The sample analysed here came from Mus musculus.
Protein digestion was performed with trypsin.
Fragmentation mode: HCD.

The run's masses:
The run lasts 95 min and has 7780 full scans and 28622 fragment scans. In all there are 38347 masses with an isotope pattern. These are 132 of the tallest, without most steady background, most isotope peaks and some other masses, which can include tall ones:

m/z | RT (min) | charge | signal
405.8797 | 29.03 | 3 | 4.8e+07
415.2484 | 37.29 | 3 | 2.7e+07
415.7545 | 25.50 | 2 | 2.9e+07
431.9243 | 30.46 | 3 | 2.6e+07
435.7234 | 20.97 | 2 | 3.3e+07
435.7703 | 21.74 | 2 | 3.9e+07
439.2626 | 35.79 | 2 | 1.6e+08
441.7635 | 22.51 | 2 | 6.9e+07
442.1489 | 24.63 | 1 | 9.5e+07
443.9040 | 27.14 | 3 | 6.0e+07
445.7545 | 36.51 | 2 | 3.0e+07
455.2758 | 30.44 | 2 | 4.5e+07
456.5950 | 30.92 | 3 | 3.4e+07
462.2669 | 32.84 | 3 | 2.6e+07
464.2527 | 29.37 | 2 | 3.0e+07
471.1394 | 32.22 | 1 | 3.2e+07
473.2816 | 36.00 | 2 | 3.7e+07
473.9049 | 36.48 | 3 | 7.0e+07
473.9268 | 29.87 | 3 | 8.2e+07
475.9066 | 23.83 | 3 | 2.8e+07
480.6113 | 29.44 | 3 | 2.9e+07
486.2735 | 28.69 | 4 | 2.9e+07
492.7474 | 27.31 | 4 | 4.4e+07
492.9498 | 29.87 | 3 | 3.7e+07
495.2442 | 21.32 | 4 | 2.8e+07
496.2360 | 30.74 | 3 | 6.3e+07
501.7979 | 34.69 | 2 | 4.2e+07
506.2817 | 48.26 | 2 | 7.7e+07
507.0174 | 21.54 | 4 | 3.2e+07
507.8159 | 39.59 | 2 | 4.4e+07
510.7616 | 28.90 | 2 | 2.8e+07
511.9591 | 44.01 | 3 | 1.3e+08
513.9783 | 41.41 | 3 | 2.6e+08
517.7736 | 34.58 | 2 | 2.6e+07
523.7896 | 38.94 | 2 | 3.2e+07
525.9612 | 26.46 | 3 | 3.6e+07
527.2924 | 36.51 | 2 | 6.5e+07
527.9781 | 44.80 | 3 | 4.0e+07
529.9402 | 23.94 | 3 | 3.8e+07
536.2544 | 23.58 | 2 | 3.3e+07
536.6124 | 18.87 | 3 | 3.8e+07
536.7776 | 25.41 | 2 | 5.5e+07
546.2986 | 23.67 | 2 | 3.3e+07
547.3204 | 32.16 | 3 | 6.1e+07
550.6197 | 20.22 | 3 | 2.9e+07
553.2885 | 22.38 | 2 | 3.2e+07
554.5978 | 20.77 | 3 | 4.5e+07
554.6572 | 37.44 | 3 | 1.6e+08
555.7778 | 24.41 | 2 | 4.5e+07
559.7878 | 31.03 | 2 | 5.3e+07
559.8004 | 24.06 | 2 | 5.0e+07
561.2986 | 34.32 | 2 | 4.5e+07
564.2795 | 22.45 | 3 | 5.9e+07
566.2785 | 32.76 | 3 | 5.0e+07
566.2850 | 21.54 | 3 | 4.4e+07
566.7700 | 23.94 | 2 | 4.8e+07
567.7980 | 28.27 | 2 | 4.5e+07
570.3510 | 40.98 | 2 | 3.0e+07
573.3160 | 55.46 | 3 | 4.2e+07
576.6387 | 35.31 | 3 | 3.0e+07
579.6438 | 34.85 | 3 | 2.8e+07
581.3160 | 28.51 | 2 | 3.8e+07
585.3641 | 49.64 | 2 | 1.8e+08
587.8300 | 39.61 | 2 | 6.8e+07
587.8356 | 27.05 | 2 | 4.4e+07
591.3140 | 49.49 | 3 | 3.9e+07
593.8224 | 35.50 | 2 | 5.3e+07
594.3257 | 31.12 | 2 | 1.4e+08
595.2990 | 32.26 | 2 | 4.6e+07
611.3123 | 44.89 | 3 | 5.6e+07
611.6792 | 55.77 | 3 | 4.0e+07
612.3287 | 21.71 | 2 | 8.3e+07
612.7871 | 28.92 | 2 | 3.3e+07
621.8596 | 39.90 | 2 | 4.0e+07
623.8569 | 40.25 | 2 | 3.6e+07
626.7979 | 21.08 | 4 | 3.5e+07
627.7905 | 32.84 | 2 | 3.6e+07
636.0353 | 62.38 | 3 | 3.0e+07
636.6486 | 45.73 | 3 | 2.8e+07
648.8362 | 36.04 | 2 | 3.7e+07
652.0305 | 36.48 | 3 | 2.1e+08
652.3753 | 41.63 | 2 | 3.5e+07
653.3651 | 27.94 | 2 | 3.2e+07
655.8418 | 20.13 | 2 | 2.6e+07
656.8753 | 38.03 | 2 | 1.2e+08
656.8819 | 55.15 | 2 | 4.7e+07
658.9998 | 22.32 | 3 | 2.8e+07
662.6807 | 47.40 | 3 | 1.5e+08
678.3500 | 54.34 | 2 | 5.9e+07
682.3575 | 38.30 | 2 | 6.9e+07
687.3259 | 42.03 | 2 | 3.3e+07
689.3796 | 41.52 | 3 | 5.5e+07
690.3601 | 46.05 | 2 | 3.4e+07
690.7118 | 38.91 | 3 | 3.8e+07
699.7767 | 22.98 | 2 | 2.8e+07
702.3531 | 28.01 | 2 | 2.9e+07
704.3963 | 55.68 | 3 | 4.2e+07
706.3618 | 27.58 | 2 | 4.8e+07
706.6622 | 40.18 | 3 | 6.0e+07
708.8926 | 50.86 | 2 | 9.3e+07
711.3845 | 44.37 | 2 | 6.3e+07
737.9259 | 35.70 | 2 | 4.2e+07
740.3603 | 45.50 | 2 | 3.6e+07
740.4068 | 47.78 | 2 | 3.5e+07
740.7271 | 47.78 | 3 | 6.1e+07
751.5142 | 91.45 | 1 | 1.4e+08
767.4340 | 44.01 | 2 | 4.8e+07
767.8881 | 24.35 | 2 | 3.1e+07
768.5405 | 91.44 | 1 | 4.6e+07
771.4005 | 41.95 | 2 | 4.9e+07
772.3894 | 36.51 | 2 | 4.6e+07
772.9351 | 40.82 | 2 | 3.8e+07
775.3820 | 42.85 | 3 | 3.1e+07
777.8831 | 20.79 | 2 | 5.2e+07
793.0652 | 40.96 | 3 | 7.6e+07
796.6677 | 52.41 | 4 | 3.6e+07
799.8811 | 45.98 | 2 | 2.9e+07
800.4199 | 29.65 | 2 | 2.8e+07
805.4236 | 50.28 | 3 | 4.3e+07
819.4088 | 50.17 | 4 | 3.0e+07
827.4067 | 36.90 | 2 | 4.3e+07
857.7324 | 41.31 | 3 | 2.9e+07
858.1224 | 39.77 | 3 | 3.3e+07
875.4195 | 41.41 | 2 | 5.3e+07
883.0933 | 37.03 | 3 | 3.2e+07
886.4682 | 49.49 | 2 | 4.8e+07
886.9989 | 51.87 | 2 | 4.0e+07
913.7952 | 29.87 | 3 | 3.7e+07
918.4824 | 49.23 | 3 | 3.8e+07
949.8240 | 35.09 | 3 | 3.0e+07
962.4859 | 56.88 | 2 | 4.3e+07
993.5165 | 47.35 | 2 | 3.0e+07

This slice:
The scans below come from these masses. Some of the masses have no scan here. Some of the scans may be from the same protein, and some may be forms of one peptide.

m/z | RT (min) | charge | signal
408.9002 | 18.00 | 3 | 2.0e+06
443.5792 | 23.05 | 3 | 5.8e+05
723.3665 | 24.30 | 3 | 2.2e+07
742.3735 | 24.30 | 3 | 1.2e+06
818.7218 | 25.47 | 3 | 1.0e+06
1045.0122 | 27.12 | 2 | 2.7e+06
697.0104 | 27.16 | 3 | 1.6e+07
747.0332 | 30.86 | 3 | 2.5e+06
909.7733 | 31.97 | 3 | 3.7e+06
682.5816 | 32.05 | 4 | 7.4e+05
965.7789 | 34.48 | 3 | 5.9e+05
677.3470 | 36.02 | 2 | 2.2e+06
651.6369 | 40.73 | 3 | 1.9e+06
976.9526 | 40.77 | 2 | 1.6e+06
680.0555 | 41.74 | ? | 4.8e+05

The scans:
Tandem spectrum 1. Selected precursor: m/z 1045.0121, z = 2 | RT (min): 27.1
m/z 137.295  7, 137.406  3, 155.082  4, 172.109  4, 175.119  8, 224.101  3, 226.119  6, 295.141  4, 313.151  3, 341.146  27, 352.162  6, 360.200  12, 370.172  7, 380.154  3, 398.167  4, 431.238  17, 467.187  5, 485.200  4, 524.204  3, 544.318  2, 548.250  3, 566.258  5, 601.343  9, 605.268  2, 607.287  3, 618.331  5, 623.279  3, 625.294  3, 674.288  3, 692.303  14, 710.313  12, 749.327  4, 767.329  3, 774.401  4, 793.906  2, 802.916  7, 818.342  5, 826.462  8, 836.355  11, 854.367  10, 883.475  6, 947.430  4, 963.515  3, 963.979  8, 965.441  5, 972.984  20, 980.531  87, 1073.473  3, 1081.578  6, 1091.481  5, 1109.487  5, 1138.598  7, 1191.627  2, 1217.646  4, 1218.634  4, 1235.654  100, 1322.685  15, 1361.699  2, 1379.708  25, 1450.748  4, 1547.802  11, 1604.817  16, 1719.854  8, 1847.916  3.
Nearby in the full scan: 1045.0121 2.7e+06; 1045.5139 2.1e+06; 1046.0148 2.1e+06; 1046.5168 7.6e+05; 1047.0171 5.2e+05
Peptide candidates:
* GSPGADGPAGSPGTPGPQGIAGQR 99%
Labelled peaks: int. PG = 155.082; y1 = 175.119; b3-H2O = 224.101; int. PQ = 226.119; int. SPGA = 313.151; int. PGAD = 341.146; b5-H2O = 352.162; y3 = 360.200; b5 = 370.172; int. PGADG = 398.167; y4 = 431.238; b6-H2O = 467.187; b6 = 485.200; y5 = 544.318; y6 = 601.343; y13^2+ = 618.331; b9-H2O = 692.303; b9 = 710.313; b10-H2O = 749.327; b10 = 767.329; y17^2+ = 774.401; y18-H2O^2+ = 793.906; y18^2+ = 802.916; y8 = 826.462; b11-H2O = 836.355; b11 = 854.367; y9 = 883.475; y22-H2O^2+ = 963.979; y22^2+ = 972.984; y10 = 980.531; y11 = 1081.578; b14-H2O = 1091.481; b14 = 1109.487; y12 = 1138.598; y13-H2O = 1217.646; y13-NH3 = 1218.634; y13 = 1235.654; y14 = 1322.685; y15-H2O = 1361.699; y15 = 1379.708; y16 = 1450.748; y17 = 1547.802; y18 = 1604.817; y19 = 1719.854; y21 = 1847.916

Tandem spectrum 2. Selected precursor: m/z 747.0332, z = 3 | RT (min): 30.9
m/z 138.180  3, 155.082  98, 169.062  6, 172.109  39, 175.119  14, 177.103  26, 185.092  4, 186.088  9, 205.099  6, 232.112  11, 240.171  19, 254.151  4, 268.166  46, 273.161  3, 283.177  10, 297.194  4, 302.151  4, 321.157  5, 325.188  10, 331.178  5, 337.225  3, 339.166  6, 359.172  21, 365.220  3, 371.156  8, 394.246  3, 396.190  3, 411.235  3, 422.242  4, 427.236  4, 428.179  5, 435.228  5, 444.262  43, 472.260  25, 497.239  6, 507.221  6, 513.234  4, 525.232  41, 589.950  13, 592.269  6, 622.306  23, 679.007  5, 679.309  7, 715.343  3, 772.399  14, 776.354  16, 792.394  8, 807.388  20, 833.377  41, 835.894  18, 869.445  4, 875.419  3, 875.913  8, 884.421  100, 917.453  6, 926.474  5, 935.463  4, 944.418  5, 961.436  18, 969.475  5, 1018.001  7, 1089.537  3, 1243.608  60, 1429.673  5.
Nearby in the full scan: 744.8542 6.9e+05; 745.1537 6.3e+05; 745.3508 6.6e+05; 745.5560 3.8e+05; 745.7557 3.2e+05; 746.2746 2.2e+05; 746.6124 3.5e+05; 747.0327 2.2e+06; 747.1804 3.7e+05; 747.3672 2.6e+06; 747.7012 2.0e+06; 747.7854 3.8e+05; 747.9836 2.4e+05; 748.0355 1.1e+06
Peptide candidates:
* GFPGLPGPSGEPGKQGPSGSSGER 99%
Labelled peaks: int. PG = 155.082; y1 = 175.119; a2 = 177.103; int. PS = 185.092; int. QG = 186.088; b2 = 205.099; int. PGL = 268.166; int. PGK = 283.177; b3 = 302.151; int. GLPG = 325.188; a4 = 331.178; int. PGPS = 339.166; b4 = 359.172; int. PGLP = 365.220; int. PSGE = 371.156; int. PGPSG = 396.190; int. PGKQ = 411.235; int. PGLPG = 422.242; a5 = 444.262; b5 = 472.260; int. PGPSGE = 525.232; y6 = 592.269; y13^2+ = 622.306; y22^3+ = 679.007; y7 = 679.309; y15^2+ = 715.343; y8 = 776.354; y17^2+ = 807.388; y9 = 833.377; y18^2+ = 835.894; y19-H2O^2+ = 875.419; y19-NH3^2+ = 875.913; y19^2+ = 884.421; y10-NH3 = 944.418; y10 = 961.436; y21^2+ = 969.475; y22^2+ = 1018.001; y11 = 1089.537; y13 = 1243.608; y15 = 1429.673

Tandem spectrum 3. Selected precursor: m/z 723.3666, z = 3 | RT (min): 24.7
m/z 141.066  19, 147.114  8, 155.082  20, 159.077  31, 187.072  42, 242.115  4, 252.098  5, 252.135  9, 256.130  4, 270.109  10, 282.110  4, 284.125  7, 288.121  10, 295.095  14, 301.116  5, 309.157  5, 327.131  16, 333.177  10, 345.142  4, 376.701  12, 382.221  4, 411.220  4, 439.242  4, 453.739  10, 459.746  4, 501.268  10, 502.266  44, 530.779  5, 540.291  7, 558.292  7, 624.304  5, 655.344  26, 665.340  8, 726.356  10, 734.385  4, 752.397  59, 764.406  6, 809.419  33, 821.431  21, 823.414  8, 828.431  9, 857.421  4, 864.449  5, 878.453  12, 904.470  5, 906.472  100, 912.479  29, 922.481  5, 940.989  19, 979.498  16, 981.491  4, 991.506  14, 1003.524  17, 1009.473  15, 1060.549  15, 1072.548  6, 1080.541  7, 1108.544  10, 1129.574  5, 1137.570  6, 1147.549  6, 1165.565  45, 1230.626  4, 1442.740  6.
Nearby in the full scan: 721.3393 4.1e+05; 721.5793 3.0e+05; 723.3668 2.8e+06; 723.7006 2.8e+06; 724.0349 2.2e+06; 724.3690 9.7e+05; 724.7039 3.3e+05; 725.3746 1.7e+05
Peptide candidates:
* GETGPAGRPGEVGPPGPPGPAGEK 99%
Labelled peaks: y1 = 147.114; int. GP = 155.082; a2 = 159.077; b2 = 187.072; int. GPP = 252.135; int. TGP = 256.130; b3-H2O = 270.109; int. PGE = 284.125; b3 = 288.121; int. GPPG = 309.157; b4-H2O = 327.131; y3 = 333.177; b4 = 345.142; y8^2+ = 376.701; int. PAGR = 382.221; y10^2+ = 453.739; y5 = 501.268; y11^2+ = 502.266; y12^2+ = 530.779; y6 = 558.292; y7 = 655.344; b8 = 726.356; y8-H2O = 734.385; y8 = 752.397; y9 = 809.419; b9 = 823.414; y18^2+ = 828.431; y10 = 906.472; y20^2+ = 912.479; y21^2+ = 940.989; y22^2+ = 991.506; y11 = 1003.524; b11 = 1009.473; y12 = 1060.549; a12 = 1080.541; b12 = 1108.544; a13 = 1137.570; b13-H2O = 1147.549; b13 = 1165.565; y16 = 1442.740

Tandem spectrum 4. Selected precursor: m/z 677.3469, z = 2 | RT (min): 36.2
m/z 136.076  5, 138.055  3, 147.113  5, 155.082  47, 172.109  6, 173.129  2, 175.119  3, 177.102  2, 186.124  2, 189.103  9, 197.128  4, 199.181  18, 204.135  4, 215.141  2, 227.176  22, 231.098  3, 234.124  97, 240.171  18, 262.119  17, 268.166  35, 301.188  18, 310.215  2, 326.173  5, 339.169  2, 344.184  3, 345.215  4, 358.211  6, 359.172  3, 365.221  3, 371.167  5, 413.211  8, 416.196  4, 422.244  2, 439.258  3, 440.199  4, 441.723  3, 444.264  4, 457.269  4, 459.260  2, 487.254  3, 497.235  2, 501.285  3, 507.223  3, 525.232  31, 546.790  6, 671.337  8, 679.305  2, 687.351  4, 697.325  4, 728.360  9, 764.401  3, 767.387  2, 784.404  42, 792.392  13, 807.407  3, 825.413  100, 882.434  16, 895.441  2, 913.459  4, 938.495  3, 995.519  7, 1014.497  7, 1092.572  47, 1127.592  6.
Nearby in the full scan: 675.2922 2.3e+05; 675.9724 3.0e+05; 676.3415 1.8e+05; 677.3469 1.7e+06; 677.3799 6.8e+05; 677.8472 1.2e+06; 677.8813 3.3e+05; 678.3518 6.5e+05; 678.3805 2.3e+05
Peptide candidates:
* [Carbamidomethyl]-GFPGLPGPSGEPGK 65%
Labelled peaks: y1 = 147.113; int. PG = 155.082; y2-H2O = 186.124; y2 = 204.135; a2 = 234.124; b2 = 262.119; int. PGL = 268.166; y3 = 301.188; int. PGPS = 339.169; b3 = 359.172; int. PGLP = 365.221; y9^2+ = 413.211; b4 = 416.196; int. PGLPG = 422.244; y5 = 487.254; int. PGPSGE = 525.232; y12^2+ = 546.790; y7 = 671.337; y8 = 728.360; y9-H2O = 807.407; y9 = 825.413; y10 = 938.495; y11 = 995.519; y12 = 1092.572

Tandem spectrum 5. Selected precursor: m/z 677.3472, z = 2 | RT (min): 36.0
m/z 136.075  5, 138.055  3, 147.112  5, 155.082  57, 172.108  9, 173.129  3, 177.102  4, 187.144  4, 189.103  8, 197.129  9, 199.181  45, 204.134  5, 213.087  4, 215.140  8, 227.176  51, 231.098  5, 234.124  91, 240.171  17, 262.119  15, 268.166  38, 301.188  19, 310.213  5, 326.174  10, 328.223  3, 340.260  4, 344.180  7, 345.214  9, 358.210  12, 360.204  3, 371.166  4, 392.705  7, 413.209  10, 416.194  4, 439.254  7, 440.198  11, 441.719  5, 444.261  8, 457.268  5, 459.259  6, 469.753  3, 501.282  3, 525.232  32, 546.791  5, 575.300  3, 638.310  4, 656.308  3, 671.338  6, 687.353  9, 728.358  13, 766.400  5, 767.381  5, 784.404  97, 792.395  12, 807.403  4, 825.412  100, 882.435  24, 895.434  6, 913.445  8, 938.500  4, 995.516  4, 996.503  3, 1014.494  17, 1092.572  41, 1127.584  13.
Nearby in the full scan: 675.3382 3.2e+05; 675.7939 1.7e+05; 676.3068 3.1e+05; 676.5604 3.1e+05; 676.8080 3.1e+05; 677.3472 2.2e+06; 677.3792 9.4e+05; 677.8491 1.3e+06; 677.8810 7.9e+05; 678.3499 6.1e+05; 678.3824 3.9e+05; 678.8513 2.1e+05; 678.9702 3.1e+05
Peptide candidates:
* [Carbamidomethyl]-GFPGLPGPSGEPGK 65%
Labelled peaks: y1 = 147.112; y2 = 204.134; a2 = 234.124; b2 = 262.119; int. PGL = 268.166; y3 = 301.188; y9^2+ = 413.209; b4 = 416.194; y10^2+ = 469.753; int. PGPSGE = 525.232; y12^2+ = 546.791; y7 = 671.338; y8 = 728.358; y9-H2O = 807.403; y9 = 825.412; y10 = 938.500; y11 = 995.516; y12 = 1092.572

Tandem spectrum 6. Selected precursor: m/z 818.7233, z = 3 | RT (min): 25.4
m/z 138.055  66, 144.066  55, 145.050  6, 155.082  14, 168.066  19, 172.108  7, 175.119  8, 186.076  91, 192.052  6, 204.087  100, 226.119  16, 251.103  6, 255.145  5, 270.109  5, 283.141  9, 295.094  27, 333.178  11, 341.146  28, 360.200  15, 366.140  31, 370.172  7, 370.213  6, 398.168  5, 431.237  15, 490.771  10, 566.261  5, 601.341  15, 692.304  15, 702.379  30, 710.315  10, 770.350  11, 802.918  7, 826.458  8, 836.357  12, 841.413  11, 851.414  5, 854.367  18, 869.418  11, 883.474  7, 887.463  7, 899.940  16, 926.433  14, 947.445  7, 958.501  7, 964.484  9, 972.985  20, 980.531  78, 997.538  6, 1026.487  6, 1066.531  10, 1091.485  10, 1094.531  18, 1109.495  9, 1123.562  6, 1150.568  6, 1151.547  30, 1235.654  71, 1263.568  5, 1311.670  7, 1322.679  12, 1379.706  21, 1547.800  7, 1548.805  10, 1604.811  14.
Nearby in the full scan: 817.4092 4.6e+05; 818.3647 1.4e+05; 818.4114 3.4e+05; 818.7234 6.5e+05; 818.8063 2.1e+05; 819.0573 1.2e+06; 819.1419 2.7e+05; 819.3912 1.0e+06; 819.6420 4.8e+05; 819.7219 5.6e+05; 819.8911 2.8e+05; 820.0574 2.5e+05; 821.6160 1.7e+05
Peptide candidates: unassigned

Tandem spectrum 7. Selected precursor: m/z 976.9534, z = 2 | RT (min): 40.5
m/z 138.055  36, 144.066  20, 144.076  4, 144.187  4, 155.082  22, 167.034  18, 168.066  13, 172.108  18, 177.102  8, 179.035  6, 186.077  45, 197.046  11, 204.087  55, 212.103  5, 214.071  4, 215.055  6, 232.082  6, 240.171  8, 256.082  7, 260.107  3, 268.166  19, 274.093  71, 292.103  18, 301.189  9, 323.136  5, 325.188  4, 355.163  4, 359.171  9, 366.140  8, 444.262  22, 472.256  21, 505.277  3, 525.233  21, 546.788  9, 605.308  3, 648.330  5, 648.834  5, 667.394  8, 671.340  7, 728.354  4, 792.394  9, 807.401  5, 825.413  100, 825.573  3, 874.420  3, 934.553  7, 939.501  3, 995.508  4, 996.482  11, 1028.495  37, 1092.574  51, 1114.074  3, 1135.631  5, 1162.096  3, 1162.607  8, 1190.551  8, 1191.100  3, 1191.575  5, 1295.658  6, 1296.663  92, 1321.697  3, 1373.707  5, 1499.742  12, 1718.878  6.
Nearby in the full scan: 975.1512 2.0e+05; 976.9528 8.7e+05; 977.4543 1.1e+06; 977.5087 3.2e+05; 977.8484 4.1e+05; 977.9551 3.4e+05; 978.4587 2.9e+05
Peptide candidates:
* GFPGLPGPS[Glycan:O-HexNAc1Hex1NeuAc1]GEPGK 90%
Labelled peaks: oxonium HexNAc fragment = 138.055; oxonium HexNAc fragment = 144.066; int. PG = 155.082; oxonium HexNAc-2H2O = 168.066; a2 = 177.102; oxonium HexNAc-H2O = 186.077; oxonium HexNAc = 204.087; int. PGL = 268.166; oxonium NeuAc-H2O = 274.093; oxonium NeuAc = 292.103; y3 = 301.189; int. GLPG = 325.188; b4 = 359.171; oxonium HexHexNAc = 366.140; a5 = 444.262; b5 = 472.256; int. PGPSGE = 525.233; y12^2+ = 546.788; Y0^2+ = 648.834; y7 = 671.340; y8 = 728.354; b9-H2O = 792.394; y9-H2O = 807.401; y9 = 825.413; y11 = 995.508; b11 = 996.482; y12 = 1092.574; Y0 = 1296.663; Y1 = 1499.742

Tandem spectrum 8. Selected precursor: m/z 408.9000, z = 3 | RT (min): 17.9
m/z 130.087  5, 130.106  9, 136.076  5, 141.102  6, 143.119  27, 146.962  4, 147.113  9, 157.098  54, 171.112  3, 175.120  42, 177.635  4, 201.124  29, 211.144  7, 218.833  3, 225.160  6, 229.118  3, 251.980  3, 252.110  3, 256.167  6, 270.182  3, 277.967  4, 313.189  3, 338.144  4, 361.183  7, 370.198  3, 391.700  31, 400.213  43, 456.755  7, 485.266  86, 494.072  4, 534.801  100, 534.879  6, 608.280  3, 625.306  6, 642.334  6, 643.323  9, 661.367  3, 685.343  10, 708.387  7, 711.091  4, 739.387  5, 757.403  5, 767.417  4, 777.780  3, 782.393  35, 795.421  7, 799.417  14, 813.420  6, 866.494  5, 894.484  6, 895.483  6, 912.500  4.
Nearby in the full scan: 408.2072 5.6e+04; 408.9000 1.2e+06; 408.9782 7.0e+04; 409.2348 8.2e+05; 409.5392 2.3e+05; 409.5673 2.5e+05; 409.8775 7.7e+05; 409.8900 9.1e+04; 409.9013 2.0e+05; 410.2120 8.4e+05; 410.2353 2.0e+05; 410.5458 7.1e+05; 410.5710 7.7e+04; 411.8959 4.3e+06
Peptide candidates:
* GVVGLPGQRGER 99%
Labelled peaks: int. GL-CO = 143.119; b2 = 157.098; int. GL = 171.112; y1 = 175.120; int. LP = 211.144; b3 = 256.167; int. VGL = 270.182; b4 = 313.189; y3 = 361.183; y7-NH3^2+ = 391.700; y7^2+ = 400.213; y8^2+ = 456.755; y9^2+ = 485.266; y10^2+ = 534.801; int. PGQRGE = 625.306; y6-NH3 = 685.343; y7-NH3 = 782.393; y7 = 799.417; y8-NH3 = 895.483; y8 = 912.500

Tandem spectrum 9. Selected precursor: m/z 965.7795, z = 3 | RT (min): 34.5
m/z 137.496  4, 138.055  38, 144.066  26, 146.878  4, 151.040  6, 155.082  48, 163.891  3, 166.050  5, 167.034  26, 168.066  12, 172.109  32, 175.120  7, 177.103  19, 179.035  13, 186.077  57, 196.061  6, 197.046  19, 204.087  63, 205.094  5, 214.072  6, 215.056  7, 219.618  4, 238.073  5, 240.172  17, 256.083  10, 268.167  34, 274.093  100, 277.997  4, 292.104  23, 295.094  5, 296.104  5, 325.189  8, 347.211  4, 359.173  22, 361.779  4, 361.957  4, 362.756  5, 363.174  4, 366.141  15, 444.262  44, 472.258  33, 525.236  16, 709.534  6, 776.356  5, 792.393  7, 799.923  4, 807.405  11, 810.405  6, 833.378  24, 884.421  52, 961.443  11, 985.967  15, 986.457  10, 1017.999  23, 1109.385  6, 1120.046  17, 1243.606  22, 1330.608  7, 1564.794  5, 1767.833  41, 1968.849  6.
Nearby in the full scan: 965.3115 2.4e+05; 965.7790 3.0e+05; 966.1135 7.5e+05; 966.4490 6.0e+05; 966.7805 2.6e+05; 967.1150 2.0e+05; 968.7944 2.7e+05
Peptide candidates: none found

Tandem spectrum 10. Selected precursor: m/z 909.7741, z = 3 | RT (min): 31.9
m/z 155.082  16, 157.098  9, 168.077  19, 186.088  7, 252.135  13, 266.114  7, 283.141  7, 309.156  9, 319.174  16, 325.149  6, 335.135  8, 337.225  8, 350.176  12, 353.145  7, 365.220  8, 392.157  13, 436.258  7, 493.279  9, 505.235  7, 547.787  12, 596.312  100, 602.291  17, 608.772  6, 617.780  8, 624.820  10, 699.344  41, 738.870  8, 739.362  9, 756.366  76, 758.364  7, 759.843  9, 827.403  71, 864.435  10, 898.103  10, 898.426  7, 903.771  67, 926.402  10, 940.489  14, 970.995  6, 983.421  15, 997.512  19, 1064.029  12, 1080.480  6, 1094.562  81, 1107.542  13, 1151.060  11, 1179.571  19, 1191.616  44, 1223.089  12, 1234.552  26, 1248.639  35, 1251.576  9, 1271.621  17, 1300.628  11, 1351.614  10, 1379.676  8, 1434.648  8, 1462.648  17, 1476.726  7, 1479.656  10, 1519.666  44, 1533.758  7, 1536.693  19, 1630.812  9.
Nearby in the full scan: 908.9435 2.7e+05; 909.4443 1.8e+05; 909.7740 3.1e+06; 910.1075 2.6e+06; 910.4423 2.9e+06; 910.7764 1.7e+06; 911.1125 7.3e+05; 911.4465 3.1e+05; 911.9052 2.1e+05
Peptide candidates:
* QGPSGSSGERGPPGPMGPPGLAGPPGESGR 99%
Labelled peaks: int. GP = 155.082; b2-H2O = 168.077; b2 = 186.088; int. GPP = 252.135; b3-NH3 = 266.114; b3 = 283.141; int. GPPG = 309.156; y3 = 319.174; y7^2+ = 350.176; b4-NH3 = 353.145; int. PPGL = 365.220; int. PPGLA = 436.258; int. PPGLAG = 493.279; y5 = 505.235; y12^2+ = 547.787; y13^2+ = 596.312; y6 = 602.291; b14-NH3^2+ = 617.780; y14^2+ = 624.820; y7 = 699.344; y16^2+ = 738.870; y8 = 756.366; b17-H2O^2+ = 759.843; y9 = 827.403; y19^2+ = 864.435; parent-H2O^3+ = 903.771; b10-NH3 = 926.402; y10 = 940.489; y21^2+ = 970.995; b11-NH3 = 983.421; y11 = 997.512; y23^2+ = 1064.029; b12-NH3 = 1080.480; y12 = 1094.562; y24^2+ = 1107.542; y25^2+ = 1151.060; y26^2+ = 1179.571; y13 = 1191.616; y27^2+ = 1223.089; b14-NH3 = 1234.552; y14 = 1248.639; b14 = 1251.576; y28^2+ = 1271.621; y15 = 1379.676; b16-NH3 = 1462.648; y16 = 1476.726; b17-NH3 = 1519.666; y17 = 1533.758; b17 = 1536.693; y18 = 1630.812

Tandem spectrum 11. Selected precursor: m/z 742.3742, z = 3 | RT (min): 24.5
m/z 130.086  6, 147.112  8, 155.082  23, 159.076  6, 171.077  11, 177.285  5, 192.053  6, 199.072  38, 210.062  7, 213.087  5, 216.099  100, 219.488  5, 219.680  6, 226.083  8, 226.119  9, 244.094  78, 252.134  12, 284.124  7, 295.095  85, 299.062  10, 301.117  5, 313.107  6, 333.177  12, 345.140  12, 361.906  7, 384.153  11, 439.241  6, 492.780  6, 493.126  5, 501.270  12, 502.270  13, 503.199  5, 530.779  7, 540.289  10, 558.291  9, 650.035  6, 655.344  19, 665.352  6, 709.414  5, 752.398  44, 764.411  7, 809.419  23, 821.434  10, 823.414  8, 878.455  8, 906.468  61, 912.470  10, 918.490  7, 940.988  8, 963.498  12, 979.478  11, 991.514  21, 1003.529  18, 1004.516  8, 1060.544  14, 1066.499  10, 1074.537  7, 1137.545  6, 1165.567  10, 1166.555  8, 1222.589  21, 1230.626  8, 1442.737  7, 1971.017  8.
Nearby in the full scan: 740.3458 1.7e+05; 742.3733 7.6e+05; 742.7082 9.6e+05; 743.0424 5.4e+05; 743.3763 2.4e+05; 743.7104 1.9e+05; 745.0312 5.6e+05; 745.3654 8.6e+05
Compared with scan 3, this peptide measures about 57.02 Da heavier. Shared peaks include that scan's y11, y11^2+, y12, y12^2+, y16, y20^2+, y21^2+ and y22^2+. Shifted by that mass: scan 3's b2 to 244.094, b3 to 345.140, b11 to 1066.499, b12 to 1165.567, b13 to 1222.589.
Peptide candidates:
* [Carbamidomethyl]-GETGPAGRPGEVGPPGPPGPAGEK 50%
* GE[Carbamidomethyl]TGPAGRPGEVGPPGPPGPAGEK 15%
Labelled peaks, taking the likeliest candidate: y1-NH3 = 130.086; y1 = 147.112; int. GP = 155.082; int. TG = 159.076; a2 = 216.099; b2-H2O = 226.083; int. GPA = 226.119; b2 = 244.094; int. GPP = 252.134; int. PGE = 284.124; y3 = 333.177; b3 = 345.140; b4-H2O = 384.153; y5 = 501.270; y11^2+ = 502.270; y12^2+ = 530.779; y6 = 558.291; y7 = 655.344; y8 = 752.398; y9 = 809.419; y10 = 906.468; y20^2+ = 912.470; y21^2+ = 940.988; y22^2+ = 991.514; y11 = 1003.529; y12 = 1060.544; b11 = 1066.499; b12 = 1165.567; b13 = 1222.589; y16 = 1442.737

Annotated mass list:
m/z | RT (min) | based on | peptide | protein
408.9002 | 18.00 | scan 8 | GVVGLPGQRGER | Col1a1
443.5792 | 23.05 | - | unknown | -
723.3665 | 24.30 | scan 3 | GETGPAGRPGEVGPPGPPGPAGEK | Col1a1
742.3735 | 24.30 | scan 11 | [Carbamidomethyl]-GETGPAGRPGEVGPPGPPGPAGEK (uncertain) | Col1a1, if the peptide is right
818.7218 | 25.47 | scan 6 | unknown | -
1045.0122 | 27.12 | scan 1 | GSPGADGPAGSPGTPGPQGIAGQR | Col1a1
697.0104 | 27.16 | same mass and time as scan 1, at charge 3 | GSPGADGPAGSPGTPGPQGIAGQR | Col1a1
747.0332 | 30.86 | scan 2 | GFPGLPGPSGEPGKQGPSGSSGER | Col1a1
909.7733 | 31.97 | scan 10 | QGPSGSSGERGPPGPMGPPGLAGPPGESGR | Col1a1
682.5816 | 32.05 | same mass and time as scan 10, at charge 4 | QGPSGSSGERGPPGPMGPPGLAGPPGESGR | Col1a1
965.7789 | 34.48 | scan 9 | unknown | -
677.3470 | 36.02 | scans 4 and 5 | [Carbamidomethyl]-GFPGLPGPSGEPGK (uncertain) | Col1a1 (or a close relative), if the peptide is right
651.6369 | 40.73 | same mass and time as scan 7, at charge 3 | GFPGLPGPS[Glycan:O-HexNAc1Hex1NeuAc1]GEPGK | Col1a1 (or a close relative)
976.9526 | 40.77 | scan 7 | GFPGLPGPS[Glycan:O-HexNAc1Hex1NeuAc1]GEPGK | Col1a1 (or a close relative)
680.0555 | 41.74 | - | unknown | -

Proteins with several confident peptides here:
- Scans 1, 2, 3, 7, 8 and 10: 6 peptides of Collagen alpha-1(I) chain (Col1a1, P11087). These scans cover residues 900-1003 of its 1453 residues. 1 of the peptides could also come from a close relative. Scans 4, 5 and 11 may belong here too.